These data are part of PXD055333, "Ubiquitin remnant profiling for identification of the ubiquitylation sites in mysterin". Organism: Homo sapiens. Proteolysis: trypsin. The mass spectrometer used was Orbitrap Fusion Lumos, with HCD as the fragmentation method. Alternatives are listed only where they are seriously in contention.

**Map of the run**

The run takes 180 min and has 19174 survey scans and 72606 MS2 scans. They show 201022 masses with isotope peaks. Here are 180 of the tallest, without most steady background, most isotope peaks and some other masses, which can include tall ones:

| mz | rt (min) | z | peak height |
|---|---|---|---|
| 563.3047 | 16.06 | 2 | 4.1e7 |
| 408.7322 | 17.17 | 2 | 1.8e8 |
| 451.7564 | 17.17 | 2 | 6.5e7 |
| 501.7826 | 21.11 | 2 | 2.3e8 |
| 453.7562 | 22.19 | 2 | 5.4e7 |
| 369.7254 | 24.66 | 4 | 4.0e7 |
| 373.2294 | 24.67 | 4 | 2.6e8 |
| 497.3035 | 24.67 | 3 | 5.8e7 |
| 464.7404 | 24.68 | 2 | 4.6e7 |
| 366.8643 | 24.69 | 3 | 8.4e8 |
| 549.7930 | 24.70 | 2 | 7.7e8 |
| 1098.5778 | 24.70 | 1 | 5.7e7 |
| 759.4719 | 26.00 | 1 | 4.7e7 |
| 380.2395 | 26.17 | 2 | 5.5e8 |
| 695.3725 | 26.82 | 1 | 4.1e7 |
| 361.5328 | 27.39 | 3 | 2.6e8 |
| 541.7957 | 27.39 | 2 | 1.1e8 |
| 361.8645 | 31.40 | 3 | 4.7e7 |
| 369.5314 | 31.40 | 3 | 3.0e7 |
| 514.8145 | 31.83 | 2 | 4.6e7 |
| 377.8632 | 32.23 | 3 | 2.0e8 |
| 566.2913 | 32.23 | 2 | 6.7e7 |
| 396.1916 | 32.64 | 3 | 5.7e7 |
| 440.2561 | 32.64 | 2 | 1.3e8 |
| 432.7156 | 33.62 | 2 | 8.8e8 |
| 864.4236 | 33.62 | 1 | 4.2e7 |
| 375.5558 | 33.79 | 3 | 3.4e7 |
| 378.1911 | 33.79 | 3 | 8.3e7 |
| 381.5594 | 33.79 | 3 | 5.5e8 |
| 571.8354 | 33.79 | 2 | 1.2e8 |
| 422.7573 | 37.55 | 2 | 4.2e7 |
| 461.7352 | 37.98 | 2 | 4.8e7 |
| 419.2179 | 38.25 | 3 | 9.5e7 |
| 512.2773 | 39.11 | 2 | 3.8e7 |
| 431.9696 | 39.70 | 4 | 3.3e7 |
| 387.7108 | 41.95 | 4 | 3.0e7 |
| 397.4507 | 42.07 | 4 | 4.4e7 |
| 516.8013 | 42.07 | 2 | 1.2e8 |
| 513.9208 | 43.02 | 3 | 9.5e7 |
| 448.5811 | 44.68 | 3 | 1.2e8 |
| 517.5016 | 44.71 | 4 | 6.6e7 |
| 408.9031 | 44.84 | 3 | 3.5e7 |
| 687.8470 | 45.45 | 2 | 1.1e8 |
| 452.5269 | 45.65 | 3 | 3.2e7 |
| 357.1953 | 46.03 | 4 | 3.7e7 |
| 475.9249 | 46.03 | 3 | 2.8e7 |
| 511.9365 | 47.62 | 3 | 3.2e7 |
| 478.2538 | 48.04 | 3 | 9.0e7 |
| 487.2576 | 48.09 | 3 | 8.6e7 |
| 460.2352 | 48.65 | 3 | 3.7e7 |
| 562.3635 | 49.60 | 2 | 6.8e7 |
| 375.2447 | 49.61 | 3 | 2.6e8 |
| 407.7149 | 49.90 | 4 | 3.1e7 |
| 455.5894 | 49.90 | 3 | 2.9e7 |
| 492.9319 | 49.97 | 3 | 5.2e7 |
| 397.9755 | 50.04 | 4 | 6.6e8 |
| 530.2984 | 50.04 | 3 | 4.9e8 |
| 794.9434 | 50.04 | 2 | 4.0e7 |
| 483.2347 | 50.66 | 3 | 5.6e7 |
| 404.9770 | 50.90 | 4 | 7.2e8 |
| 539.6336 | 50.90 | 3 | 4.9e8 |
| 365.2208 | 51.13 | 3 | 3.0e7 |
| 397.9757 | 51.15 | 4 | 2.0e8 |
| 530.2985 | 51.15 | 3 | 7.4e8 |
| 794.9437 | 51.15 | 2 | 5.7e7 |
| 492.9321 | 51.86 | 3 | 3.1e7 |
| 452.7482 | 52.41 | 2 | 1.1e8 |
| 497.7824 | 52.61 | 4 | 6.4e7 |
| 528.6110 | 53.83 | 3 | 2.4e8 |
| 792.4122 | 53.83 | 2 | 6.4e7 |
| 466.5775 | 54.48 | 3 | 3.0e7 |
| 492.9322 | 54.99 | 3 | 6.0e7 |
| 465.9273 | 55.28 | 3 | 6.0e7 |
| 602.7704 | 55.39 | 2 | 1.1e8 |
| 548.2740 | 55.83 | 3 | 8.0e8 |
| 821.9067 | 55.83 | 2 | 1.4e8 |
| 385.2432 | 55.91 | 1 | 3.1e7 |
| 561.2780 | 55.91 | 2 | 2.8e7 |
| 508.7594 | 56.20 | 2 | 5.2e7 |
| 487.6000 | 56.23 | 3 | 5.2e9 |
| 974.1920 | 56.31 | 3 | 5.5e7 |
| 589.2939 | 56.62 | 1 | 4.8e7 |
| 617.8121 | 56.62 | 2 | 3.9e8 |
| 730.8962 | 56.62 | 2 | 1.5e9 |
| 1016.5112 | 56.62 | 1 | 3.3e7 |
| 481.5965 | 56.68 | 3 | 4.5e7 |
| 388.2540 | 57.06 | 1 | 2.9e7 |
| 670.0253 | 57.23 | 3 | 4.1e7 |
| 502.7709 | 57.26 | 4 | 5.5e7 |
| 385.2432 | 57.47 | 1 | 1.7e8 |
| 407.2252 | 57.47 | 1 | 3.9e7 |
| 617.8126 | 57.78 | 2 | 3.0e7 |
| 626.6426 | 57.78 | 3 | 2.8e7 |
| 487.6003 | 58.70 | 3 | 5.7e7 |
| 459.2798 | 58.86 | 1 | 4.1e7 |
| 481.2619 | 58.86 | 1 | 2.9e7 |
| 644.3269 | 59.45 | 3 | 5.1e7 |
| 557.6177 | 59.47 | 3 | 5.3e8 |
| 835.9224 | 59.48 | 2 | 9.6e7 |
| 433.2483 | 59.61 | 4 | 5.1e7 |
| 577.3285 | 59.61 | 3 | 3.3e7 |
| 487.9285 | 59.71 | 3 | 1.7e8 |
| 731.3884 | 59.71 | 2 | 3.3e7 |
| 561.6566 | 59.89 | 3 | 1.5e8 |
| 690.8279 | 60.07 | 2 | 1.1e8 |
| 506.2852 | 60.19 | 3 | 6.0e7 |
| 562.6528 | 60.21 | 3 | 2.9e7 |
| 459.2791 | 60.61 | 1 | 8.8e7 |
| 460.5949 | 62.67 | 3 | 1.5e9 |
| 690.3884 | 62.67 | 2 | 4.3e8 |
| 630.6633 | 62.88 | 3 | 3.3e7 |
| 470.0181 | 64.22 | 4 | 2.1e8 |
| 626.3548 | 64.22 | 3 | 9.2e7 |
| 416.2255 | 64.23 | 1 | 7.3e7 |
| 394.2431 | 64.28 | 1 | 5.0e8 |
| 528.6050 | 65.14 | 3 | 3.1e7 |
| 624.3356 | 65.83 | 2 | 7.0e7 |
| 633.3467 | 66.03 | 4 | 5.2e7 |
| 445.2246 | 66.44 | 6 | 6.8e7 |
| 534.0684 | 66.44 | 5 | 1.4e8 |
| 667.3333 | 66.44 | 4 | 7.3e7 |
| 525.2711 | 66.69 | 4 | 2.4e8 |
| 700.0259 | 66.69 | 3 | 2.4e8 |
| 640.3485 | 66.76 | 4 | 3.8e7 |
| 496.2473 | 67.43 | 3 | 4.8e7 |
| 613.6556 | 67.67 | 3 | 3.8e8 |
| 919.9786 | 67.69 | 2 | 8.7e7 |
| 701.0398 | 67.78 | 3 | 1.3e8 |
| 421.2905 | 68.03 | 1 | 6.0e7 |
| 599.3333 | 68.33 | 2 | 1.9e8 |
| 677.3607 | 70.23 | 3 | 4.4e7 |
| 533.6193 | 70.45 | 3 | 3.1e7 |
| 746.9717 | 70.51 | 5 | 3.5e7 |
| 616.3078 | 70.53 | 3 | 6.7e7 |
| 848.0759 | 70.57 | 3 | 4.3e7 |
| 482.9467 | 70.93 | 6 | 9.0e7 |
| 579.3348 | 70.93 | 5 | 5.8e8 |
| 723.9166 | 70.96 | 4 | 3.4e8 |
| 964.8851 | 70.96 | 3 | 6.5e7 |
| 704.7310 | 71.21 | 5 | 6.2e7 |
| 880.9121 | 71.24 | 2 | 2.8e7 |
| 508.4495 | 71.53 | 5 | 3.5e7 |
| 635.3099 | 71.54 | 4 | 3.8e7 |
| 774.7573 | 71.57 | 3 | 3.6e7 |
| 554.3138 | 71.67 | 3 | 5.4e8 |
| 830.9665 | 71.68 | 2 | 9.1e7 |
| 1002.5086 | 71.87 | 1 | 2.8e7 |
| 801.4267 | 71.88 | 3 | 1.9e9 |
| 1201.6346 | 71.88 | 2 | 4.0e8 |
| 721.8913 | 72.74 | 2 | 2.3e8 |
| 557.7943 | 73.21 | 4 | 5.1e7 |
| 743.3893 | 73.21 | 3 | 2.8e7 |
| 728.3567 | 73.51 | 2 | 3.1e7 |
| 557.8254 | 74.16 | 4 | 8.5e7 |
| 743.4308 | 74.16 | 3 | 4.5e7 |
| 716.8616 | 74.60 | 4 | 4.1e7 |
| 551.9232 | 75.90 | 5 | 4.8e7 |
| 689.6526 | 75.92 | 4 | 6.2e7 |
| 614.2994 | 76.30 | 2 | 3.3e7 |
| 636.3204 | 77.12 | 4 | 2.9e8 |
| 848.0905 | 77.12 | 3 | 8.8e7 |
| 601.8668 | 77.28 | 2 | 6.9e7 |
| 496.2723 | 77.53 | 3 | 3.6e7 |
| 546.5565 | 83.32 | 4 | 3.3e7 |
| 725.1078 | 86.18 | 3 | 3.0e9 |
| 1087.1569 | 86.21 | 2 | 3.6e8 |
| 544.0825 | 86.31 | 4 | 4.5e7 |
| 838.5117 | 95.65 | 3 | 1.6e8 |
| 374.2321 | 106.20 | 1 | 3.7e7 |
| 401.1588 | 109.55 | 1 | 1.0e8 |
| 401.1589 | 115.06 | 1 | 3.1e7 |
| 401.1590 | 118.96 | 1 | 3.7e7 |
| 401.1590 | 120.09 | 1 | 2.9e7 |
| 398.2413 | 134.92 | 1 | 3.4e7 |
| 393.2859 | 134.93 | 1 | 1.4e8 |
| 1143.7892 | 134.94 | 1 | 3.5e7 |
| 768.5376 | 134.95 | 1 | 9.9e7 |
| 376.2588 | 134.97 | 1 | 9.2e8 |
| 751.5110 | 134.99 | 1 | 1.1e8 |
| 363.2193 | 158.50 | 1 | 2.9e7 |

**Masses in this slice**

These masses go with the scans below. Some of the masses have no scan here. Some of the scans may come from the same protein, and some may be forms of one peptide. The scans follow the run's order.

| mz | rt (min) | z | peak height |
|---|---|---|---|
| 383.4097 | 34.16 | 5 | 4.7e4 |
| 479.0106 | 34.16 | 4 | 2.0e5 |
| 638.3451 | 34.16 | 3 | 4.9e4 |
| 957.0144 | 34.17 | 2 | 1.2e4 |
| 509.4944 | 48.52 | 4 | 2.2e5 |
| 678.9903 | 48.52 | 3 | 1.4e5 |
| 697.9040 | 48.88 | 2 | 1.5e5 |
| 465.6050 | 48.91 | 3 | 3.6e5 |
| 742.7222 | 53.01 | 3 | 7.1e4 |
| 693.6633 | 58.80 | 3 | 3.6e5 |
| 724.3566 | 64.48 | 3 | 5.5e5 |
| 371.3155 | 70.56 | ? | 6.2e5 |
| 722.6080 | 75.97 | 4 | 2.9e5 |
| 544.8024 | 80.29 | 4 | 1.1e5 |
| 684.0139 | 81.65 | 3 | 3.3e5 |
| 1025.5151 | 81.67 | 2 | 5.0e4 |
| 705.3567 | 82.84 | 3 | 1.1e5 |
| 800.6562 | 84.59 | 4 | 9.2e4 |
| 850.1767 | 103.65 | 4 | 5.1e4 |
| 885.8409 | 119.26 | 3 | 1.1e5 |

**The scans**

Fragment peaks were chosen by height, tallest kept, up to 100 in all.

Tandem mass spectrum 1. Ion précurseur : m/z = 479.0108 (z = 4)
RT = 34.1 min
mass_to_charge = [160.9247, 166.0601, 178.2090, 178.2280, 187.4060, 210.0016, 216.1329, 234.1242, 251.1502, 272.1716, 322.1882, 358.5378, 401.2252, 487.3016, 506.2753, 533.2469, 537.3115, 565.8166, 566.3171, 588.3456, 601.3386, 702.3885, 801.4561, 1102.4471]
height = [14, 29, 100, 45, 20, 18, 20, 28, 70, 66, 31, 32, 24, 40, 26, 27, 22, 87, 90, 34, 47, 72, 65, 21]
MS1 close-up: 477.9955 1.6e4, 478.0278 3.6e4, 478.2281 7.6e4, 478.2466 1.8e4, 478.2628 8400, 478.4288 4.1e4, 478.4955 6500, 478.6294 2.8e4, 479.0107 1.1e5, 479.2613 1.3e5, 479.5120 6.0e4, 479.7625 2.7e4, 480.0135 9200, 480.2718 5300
Top candidate: LHATTSTASK[+114.0429]VNTSKPR [firm]
What each peak is: 272.1716: y2 +PR; 487.3016: y4 +SK; 588.3456: y5 +T; 702.3885: y6 +N; 801.4561: y7 +V; 565.8166: y9^2 +SK[+114.0429]; 601.3386: y10^2 +A; 251.1502: b2 +LH; 322.1882: b3 +A; 506.2753: b5-H2O; 216.1329: internal SK; 566.3171: y9^2 M+1

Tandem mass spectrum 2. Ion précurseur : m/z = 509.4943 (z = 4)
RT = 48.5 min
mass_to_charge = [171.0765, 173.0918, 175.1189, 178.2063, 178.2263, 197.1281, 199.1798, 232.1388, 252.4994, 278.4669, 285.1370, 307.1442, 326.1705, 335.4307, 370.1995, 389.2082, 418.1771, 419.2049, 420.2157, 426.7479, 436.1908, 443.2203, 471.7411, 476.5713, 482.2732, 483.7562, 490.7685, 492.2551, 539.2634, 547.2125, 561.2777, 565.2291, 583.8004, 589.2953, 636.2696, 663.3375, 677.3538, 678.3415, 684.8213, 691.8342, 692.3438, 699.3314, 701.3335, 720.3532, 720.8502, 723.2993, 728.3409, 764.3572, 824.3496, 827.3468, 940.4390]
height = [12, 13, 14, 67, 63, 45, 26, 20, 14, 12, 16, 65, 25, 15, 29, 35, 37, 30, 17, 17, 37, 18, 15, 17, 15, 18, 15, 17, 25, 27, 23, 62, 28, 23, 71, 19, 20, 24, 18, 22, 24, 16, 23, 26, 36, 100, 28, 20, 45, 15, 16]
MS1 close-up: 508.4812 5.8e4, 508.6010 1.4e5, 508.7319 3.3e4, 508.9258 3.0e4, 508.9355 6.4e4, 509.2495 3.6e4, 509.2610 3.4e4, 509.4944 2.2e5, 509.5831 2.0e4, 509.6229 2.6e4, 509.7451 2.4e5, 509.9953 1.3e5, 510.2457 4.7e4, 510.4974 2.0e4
Top candidate: QLTDFHK[+114.0429]QVTSAEEC[+57.0215]K [good]
What each peak is: 307.1442: y2 +C[+57.0215]K; 436.1908: y3 +E; 565.2291: y4 +E; 636.2696: y5 +A; 723.2993: y6 +S; 824.3496: y7 +T; 418.1771: y3-H2O; 547.2125: y4-H2O; 326.1705: b3-NH3; 691.8342: b11-NH3^2

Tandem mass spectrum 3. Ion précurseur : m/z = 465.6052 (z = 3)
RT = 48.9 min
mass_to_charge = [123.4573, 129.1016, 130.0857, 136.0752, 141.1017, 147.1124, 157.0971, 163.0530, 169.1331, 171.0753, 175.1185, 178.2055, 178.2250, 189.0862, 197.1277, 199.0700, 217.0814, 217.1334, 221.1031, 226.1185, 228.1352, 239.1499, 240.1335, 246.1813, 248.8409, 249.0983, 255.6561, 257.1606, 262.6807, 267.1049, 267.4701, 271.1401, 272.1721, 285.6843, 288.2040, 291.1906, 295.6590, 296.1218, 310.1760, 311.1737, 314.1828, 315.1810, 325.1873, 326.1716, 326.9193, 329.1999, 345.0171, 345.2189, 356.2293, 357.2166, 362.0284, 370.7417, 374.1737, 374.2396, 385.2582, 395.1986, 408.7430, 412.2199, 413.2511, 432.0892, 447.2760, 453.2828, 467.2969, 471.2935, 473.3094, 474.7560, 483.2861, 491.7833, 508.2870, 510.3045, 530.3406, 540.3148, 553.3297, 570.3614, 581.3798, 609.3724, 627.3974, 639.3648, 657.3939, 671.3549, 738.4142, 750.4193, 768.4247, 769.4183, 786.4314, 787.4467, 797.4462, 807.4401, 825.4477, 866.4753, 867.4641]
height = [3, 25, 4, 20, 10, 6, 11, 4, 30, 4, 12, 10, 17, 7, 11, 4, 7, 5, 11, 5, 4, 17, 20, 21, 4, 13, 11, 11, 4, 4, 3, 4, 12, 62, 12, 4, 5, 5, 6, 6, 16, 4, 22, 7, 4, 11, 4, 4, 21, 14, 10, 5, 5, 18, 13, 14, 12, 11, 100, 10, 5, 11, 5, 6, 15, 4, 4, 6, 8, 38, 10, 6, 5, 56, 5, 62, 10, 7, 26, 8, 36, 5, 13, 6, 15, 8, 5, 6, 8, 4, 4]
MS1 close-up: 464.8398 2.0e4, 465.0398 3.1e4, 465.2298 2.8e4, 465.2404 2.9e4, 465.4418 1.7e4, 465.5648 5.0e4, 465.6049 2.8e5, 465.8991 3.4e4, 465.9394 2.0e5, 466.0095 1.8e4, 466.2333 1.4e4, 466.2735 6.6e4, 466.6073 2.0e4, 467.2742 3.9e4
Top candidate: K[+114.0429]AVPVESPVQKV [firm]
What each peak is: 246.1813: y2 +KV; 374.2396: y3 +Q; 473.3094: y4 +V; 570.3614: y5 +P; 285.6843: y5^2; 657.3939: y6 +S; 329.1999: y6^2; 786.4314: y7 +E; 491.7833: y9^2 +PV; 314.1828: b2 +K[+114.0429]A; 413.2511: b3 +V; 510.3045: b4 +P; 255.6561: b4^2; 609.3724: b5 +V; 738.4142: b6 +E; 825.4477: b7 +S; 639.3648: b11^2; 356.2293: y3-H2O; 357.2166: y3-NH3; 553.3297: y5-NH3; 768.4247: y7-H2O; 807.4401: b7-H2O; 385.2582: a3; 581.3798: a5; 169.1331: internal VP-CO; 189.0862: internal ES-CO; 197.1277: internal VP; 199.0700: internal ES-H2O; 217.0814: internal ES; 228.1352: internal VQ; 257.1606: internal QK; 325.1873: internal PVQ; 326.1716: internal PVE; 412.2199: internal SPVQ; 453.2828: internal PVQK

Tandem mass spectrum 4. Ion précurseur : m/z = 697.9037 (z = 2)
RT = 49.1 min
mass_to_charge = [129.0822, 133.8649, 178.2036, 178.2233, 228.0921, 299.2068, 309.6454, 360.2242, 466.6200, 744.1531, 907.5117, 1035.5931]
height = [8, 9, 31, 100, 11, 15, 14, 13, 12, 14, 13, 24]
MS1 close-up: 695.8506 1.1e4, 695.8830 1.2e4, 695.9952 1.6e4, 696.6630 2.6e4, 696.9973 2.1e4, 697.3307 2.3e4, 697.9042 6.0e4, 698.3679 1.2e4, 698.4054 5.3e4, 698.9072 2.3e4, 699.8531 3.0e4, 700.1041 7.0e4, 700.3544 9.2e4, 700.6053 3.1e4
Top candidate: KAVPVESPVQK[+114.0429]V [good]
What each peak is: 360.2242: y2 +K[+114.0429]V; 299.2068: b3 +KAV; 907.5117: b9; 1035.5931: b10 +Q

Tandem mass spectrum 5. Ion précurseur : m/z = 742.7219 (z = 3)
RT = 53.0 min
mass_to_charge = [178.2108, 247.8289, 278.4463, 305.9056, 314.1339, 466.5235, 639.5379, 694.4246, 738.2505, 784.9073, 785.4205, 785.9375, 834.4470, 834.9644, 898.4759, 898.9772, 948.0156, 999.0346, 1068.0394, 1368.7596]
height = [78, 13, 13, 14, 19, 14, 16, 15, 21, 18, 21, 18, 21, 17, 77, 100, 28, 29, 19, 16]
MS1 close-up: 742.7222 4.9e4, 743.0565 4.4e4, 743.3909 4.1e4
Top candidate: ETTVGAVTVTHK[+114.0429]QLTDFHK [tentative] / ETTVGAVTVTHKQLTDFHK[+114.0429] [speculative]
The fragments leave the site open.
What each peak is, taking the likeliest candidate: 784.9073: y12^2; 834.4470: y13^2 +V; 948.0156: y16^2 +VGA; 898.4759: b16^2; 314.1339: b3-H2O; 898.9772: b16^2 M+1

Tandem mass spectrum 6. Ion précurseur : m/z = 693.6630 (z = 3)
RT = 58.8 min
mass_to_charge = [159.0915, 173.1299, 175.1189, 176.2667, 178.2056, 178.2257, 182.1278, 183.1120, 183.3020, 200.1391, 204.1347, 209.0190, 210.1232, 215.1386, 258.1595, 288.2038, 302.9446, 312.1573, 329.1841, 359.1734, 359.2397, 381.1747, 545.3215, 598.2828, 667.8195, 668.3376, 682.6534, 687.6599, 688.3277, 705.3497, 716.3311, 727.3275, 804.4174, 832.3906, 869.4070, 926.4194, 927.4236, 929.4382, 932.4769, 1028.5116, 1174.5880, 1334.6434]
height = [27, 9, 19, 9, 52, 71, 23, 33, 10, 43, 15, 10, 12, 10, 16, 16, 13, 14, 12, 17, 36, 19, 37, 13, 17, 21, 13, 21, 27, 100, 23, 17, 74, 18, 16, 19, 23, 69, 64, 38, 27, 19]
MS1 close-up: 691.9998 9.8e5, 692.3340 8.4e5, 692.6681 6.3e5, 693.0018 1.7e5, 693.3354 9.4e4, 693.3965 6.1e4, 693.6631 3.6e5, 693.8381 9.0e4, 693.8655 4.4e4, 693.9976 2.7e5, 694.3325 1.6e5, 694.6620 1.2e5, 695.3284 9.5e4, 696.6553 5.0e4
Top candidate: QVTSAEEC[+57.0215]K[+114.0429]QVC[+57.0215]WALR [firm]
What each peak is: 175.1189: y1 +R; 288.2038: y2 +L; 359.2397: y3 +A; 545.3215: y4 +W; 705.3497: y5 +C[+57.0215]; 804.4174: y6 +V; 932.4769: y7 +Q; 1334.6434: y9 +C[+57.0215]K[+114.0429]; 667.8195: y9^2; 832.3906: y12^2 +AEE; 926.4194: y14^2 +TS; 329.1841: b3 +QVT; 688.3277: y5-NH3; 210.1232: b2-H2O; 312.1573: b3-NH3; 598.2828: b6-H2O; 727.3275: b7-H2O; 200.1391: a2; 687.6599: precursor-H2O^3; 159.0915: immonium W

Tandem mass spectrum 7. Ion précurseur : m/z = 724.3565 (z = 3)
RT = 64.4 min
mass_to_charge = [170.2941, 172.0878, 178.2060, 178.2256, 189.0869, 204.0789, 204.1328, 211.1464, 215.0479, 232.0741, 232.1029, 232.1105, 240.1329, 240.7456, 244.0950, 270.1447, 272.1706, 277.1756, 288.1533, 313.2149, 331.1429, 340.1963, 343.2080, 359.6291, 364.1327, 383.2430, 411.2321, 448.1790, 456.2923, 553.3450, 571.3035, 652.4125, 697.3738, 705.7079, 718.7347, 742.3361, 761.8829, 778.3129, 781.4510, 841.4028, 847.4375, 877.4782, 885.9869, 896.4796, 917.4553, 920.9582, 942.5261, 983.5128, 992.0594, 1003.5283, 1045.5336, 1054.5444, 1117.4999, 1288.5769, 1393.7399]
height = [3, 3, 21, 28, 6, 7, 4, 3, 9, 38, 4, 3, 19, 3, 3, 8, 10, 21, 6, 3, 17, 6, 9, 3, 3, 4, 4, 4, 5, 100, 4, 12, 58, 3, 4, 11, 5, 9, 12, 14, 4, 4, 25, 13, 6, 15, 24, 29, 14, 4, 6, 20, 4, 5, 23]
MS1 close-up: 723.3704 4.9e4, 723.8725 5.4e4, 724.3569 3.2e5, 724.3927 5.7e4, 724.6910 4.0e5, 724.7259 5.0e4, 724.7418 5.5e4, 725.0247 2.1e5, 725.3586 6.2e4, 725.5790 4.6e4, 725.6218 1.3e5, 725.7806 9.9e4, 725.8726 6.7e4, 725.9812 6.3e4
Top candidate: AC[+57.0215]VFGNEPK[+114.0429]ASDEVPLAPR [firm]
What each peak is: 272.1706: y2 +PR; 343.2080: y3 +A; 456.2923: y4 +L; 553.3450: y5 +P; 277.1756: y5^2; 652.4125: y6 +V; 781.4510: y7 +E; 896.4796: y8 +D; 983.5128: y9 +S; 1054.5444: y10 +A; 1393.7399: y12 +PK[+114.0429]; 697.3738: y12^2; 920.9582: y16^2; 232.0741: b2 +AC[+57.0215]; 331.1429: b3 +V; 778.3129: b7; 1117.4999: b9 +PK[+114.0429]; 204.0789: a2; 340.1963: internal PK[+114.0429]; 411.2321: internal PK[+114.0429]A; 448.1790: internal FGNE; 742.3361: internal PK[+114.0429]ASDE

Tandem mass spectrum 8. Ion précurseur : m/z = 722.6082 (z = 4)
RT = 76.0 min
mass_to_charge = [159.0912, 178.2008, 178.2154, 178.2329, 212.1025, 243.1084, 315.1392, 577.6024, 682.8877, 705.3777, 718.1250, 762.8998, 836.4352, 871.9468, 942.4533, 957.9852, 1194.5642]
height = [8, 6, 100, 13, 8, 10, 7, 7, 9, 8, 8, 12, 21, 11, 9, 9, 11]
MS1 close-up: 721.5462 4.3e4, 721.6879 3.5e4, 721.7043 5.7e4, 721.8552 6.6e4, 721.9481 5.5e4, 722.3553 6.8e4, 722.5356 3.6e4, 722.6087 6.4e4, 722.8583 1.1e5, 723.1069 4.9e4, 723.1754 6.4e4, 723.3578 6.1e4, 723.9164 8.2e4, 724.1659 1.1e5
Top candidate: MAK[+114.0429]NWSAAGNAFC[+57.0215]QAAQLHLQLQSK [tentative]
What each peak is: 682.8877: y12^2; 762.8998: y13^2 +C[+57.0215]; 836.4352: y14^2 +F; 871.9468: y15^2 +A; 243.1084: internal AGN; 159.0912: immonium W

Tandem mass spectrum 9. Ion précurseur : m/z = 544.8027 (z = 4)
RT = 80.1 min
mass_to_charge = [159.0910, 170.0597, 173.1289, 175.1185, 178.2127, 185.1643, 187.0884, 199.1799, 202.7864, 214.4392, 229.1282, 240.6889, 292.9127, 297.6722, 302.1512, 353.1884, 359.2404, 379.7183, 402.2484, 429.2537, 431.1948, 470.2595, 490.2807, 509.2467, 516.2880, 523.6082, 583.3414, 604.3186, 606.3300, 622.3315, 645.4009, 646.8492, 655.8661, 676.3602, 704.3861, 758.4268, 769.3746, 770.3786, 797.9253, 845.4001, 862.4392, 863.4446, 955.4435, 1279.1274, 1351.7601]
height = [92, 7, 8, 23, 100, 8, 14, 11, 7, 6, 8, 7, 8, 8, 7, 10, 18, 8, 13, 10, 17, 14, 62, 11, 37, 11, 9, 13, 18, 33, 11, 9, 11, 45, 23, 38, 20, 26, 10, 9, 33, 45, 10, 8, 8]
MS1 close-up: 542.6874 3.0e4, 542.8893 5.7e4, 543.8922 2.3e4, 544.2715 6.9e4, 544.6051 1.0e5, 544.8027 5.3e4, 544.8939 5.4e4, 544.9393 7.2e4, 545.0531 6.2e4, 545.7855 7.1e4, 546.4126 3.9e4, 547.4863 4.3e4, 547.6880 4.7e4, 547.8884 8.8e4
Top candidate: VIQEIWPVLSETLNK[+114.0429]HR [good]
What each peak is: 175.1185: y1 +R; 606.3300: y9^2; 655.8661: y10^2 +V; 704.3861: y11^2 +P; 470.2595: b4; 583.3414: b5 +I; 646.8492: y10-H2O^2; 185.1643: a2; 159.0910: immonium W

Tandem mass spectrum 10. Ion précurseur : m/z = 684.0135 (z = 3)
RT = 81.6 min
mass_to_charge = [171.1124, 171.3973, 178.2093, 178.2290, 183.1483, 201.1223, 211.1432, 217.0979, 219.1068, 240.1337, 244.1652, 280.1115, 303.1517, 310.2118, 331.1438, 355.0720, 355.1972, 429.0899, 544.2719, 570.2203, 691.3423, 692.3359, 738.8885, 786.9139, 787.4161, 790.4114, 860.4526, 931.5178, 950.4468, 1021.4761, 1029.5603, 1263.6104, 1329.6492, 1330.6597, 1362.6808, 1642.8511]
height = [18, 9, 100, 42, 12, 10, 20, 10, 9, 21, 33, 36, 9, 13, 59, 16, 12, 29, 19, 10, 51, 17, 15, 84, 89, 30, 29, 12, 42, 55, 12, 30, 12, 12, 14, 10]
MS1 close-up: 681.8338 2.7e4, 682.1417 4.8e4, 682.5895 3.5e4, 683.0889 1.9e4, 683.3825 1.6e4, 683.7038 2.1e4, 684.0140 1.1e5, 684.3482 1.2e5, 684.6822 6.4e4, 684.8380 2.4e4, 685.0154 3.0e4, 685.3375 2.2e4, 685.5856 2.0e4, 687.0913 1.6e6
Top candidate: GLC[+57.0215]FPLVK[+114.0429]AC[+57.0215]VFGNEPK [firm]
What each peak is: 244.1652: y2 +PK; 544.2719: y5 +GNE; 691.3423: y6 +F; 790.4114: y7 +V; 950.4468: y8 +C[+57.0215]; 1021.4761: y9 +A; 1263.6104: y10 +K[+114.0429]; 1362.6808: y11 +V; 786.9139: y13^2 +PL; 860.4526: y14^2 +F; 171.1124: b2 +GL; 331.1438: b3 +C[+57.0215]; 787.4161: b7; 1029.5603: b8 +K[+114.0429]; 355.1972: y3-H2O; 303.1517: a3; 183.1483: internal PL-CO; 211.1432: internal PL; 310.2118: internal PLV

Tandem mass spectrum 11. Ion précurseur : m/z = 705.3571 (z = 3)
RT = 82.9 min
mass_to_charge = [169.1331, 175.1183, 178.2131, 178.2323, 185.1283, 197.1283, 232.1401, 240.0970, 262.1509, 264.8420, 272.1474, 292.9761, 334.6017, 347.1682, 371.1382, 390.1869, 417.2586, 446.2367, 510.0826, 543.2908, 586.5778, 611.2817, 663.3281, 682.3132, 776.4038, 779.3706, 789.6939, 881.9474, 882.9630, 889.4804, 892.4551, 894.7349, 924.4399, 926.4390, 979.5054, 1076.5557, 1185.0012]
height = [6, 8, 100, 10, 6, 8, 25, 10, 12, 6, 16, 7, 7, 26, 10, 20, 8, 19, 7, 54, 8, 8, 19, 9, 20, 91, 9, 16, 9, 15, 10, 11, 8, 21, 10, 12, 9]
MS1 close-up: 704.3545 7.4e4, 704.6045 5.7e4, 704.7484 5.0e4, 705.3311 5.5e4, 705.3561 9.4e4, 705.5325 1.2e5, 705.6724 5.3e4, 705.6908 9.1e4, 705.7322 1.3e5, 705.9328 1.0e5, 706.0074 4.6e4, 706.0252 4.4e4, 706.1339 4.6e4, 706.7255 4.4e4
Top candidate: LAVQK[+114.0429]YEELFPAFSDSR [good]
What each peak is: 175.1183: y1 +R; 262.1509: y2 +S; 611.2817: y5 +FSD; 682.3132: y6 +A; 779.3706: y7 +P; 390.1869: y7^2; 926.4390: y8 +F; 185.1283: b2 +LA

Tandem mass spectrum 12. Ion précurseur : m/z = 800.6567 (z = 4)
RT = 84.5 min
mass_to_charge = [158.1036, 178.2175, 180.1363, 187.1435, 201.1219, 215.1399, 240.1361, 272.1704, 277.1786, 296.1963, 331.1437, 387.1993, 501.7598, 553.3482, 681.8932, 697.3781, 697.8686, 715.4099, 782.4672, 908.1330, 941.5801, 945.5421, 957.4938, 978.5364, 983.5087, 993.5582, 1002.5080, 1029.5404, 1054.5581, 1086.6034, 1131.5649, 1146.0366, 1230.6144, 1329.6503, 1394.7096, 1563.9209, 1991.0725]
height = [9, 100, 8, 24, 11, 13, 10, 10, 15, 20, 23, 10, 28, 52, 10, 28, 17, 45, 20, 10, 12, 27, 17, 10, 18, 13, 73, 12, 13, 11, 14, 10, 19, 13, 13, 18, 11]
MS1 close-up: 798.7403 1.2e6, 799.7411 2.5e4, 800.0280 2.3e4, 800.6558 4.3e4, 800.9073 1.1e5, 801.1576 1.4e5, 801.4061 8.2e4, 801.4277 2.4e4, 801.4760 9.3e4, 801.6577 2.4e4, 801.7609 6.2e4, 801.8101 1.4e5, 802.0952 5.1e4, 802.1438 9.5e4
Top candidate: GLC[+57.0215]FPLVK[+114.0429]AC[+57.0215]VFGNEPK[+114.0429]ASDEVPLAPR [speculative]
What each peak is: 272.1704: y2 +PR; 553.3482: y5 +PLA; 277.1786: y5^2; 983.5087: y9; 1054.5581: y10 +A; 697.3781: y12^2 +PK[+114.0429]; 908.1330: y23^3; 331.1437: b3 +GLC[+57.0215]; 1029.5404: b8

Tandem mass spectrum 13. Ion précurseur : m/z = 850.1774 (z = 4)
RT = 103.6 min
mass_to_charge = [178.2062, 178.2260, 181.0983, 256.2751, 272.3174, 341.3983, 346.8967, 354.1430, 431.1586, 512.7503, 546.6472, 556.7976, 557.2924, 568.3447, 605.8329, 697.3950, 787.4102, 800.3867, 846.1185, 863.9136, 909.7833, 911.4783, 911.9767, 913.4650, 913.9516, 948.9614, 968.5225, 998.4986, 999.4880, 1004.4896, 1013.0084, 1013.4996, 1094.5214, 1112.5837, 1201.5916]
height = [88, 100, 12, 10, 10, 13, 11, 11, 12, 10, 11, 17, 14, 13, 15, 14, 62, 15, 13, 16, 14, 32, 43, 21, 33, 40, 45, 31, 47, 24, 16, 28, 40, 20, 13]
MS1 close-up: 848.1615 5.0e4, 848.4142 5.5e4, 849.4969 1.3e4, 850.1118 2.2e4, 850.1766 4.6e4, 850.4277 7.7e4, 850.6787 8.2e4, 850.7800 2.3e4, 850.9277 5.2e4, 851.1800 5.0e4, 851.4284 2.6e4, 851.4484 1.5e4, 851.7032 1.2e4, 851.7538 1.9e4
Top candidate: [+42.0106]-MEGAKPTLQLVYQAVQALYHDPDPSGK[+114.0429]ER [good]
What each peak is: 787.4102: y6; 999.4880: y8 +PD; 863.9136: y14^2; 948.9614: y16^2 +AV; 1013.0084: y17^2 +Q; 1094.5214: y18^2 +Y; 431.1586: b4; 998.4986: b9; 605.8329: b11^2 +LV; 1004.4896: y17-NH3^2

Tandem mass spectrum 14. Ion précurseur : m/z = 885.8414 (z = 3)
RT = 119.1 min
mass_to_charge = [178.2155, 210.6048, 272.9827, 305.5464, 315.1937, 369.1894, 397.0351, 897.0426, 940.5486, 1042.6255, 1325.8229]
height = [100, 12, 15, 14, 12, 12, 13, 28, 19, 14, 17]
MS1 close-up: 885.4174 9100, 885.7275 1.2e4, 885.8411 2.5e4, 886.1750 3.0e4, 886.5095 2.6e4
Top candidate: SLDSFLLSPEAAVGLLK[+114.0429]GTALVLAR [tentative]
What each peak is: 1042.6255: y9; 1325.8229: y12 +GLL; 897.0426: y17^2; 940.5486: y18^2 +S

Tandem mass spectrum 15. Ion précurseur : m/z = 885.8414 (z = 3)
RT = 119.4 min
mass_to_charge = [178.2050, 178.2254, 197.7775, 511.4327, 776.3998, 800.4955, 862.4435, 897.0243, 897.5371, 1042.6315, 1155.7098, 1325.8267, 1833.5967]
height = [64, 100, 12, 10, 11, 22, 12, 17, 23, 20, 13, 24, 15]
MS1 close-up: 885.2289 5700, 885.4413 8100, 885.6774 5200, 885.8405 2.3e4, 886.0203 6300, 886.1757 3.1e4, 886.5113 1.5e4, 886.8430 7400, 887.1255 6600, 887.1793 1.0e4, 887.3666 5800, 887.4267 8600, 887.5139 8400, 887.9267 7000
Top candidate: SLDSFLLSPEAAVGLLK[+114.0429]GTALVLAR [tentative]
What each peak is: 800.4955: y8; 1042.6315: y9 +K[+114.0429]; 1155.7098: y10 +L; 1325.8267: y12 +GL; 897.0243: y17^2; 776.3998: b7

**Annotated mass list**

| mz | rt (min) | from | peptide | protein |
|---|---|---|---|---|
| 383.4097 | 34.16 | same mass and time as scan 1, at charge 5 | LHATTSTASK[+114.0429]VNTSKPR | ZNF280C |
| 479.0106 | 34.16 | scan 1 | LHATTSTASK[+114.0429]VNTSKPR | ZNF280C |
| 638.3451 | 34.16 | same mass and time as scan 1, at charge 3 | LHATTSTASK[+114.0429]VNTSKPR | ZNF280C |
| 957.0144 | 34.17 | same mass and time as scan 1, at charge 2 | LHATTSTASK[+114.0429]VNTSKPR | ZNF280C |
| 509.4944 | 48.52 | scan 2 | QLTDFHK[+114.0429]QVTSAEEC[+57.0215]K | TNPO3 |
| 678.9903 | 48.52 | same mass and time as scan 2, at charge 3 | QLTDFHK[+114.0429]QVTSAEEC[+57.0215]K | TNPO3 |
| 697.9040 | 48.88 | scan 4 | KAVPVESPVQK[+114.0429]V | SLC35B2 |
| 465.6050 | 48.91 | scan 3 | K[+114.0429]AVPVESPVQKV | SLC35B2 |
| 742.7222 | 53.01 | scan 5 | ETTVGAVTVTHK[+114.0429]QLTDFHK (only a guess) | TNPO3, if the peptide is right |
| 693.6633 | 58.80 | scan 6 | QVTSAEEC[+57.0215]K[+114.0429]QVC[+57.0215]WALR | TNPO3 |
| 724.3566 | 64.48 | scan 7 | AC[+57.0215]VFGNEPK[+114.0429]ASDEVPLAPR | SLC35B2 |
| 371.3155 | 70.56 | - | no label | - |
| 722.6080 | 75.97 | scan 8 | MAK[+114.0429]NWSAAGNAFC[+57.0215]QAAQLHLQLQSK (uncertain) | NAPA, if the peptide is right |
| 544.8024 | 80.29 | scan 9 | VIQEIWPVLSETLNK[+114.0429]HR | TNPO3 |
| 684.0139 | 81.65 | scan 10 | GLC[+57.0215]FPLVK[+114.0429]AC[+57.0215]VFGNEPK | SLC35B2 |
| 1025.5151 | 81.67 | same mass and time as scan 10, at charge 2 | GLC[+57.0215]FPLVK[+114.0429]AC[+57.0215]VFGNEPK | SLC35B2 |
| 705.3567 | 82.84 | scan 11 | LAVQK[+114.0429]YEELFPAFSDSR | NAPA |
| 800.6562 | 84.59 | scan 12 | GLC[+57.0215]FPLVK[+114.0429]AC[+57.0215]VFGNEPK[+114.0429]ASDEVPLAPR (only a guess) | SLC35B2, if the peptide is right |
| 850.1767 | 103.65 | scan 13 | [+42.0106]-MEGAKPTLQLVYQAVQALYHDPDPSGK[+114.0429]ER | TNPO3 |
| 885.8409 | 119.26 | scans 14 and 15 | SLDSFLLSPEAAVGLLK[+114.0429]GTALVLAR (uncertain) | TNPO3, if the peptide is right |

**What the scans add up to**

- Scans 2, 6, 9 and 13: 4 peptides of Transportin-3 (TNPO3, Q9Y5L0). These scans cover residues 1-29, 637-653 and 894-916 of its 923 residues. Scans 5, 14 and 15 may belong here too.
- Scans 3, 4, 7 and 10: 3 peptides of Adenosine 3'-phospho 5'-phosphosulfate transporter 1 (SLC35B2, Q8TB61). These scans cover residues 71-97 and 421-432 of its 432 residues. Scan 12 may belong here too.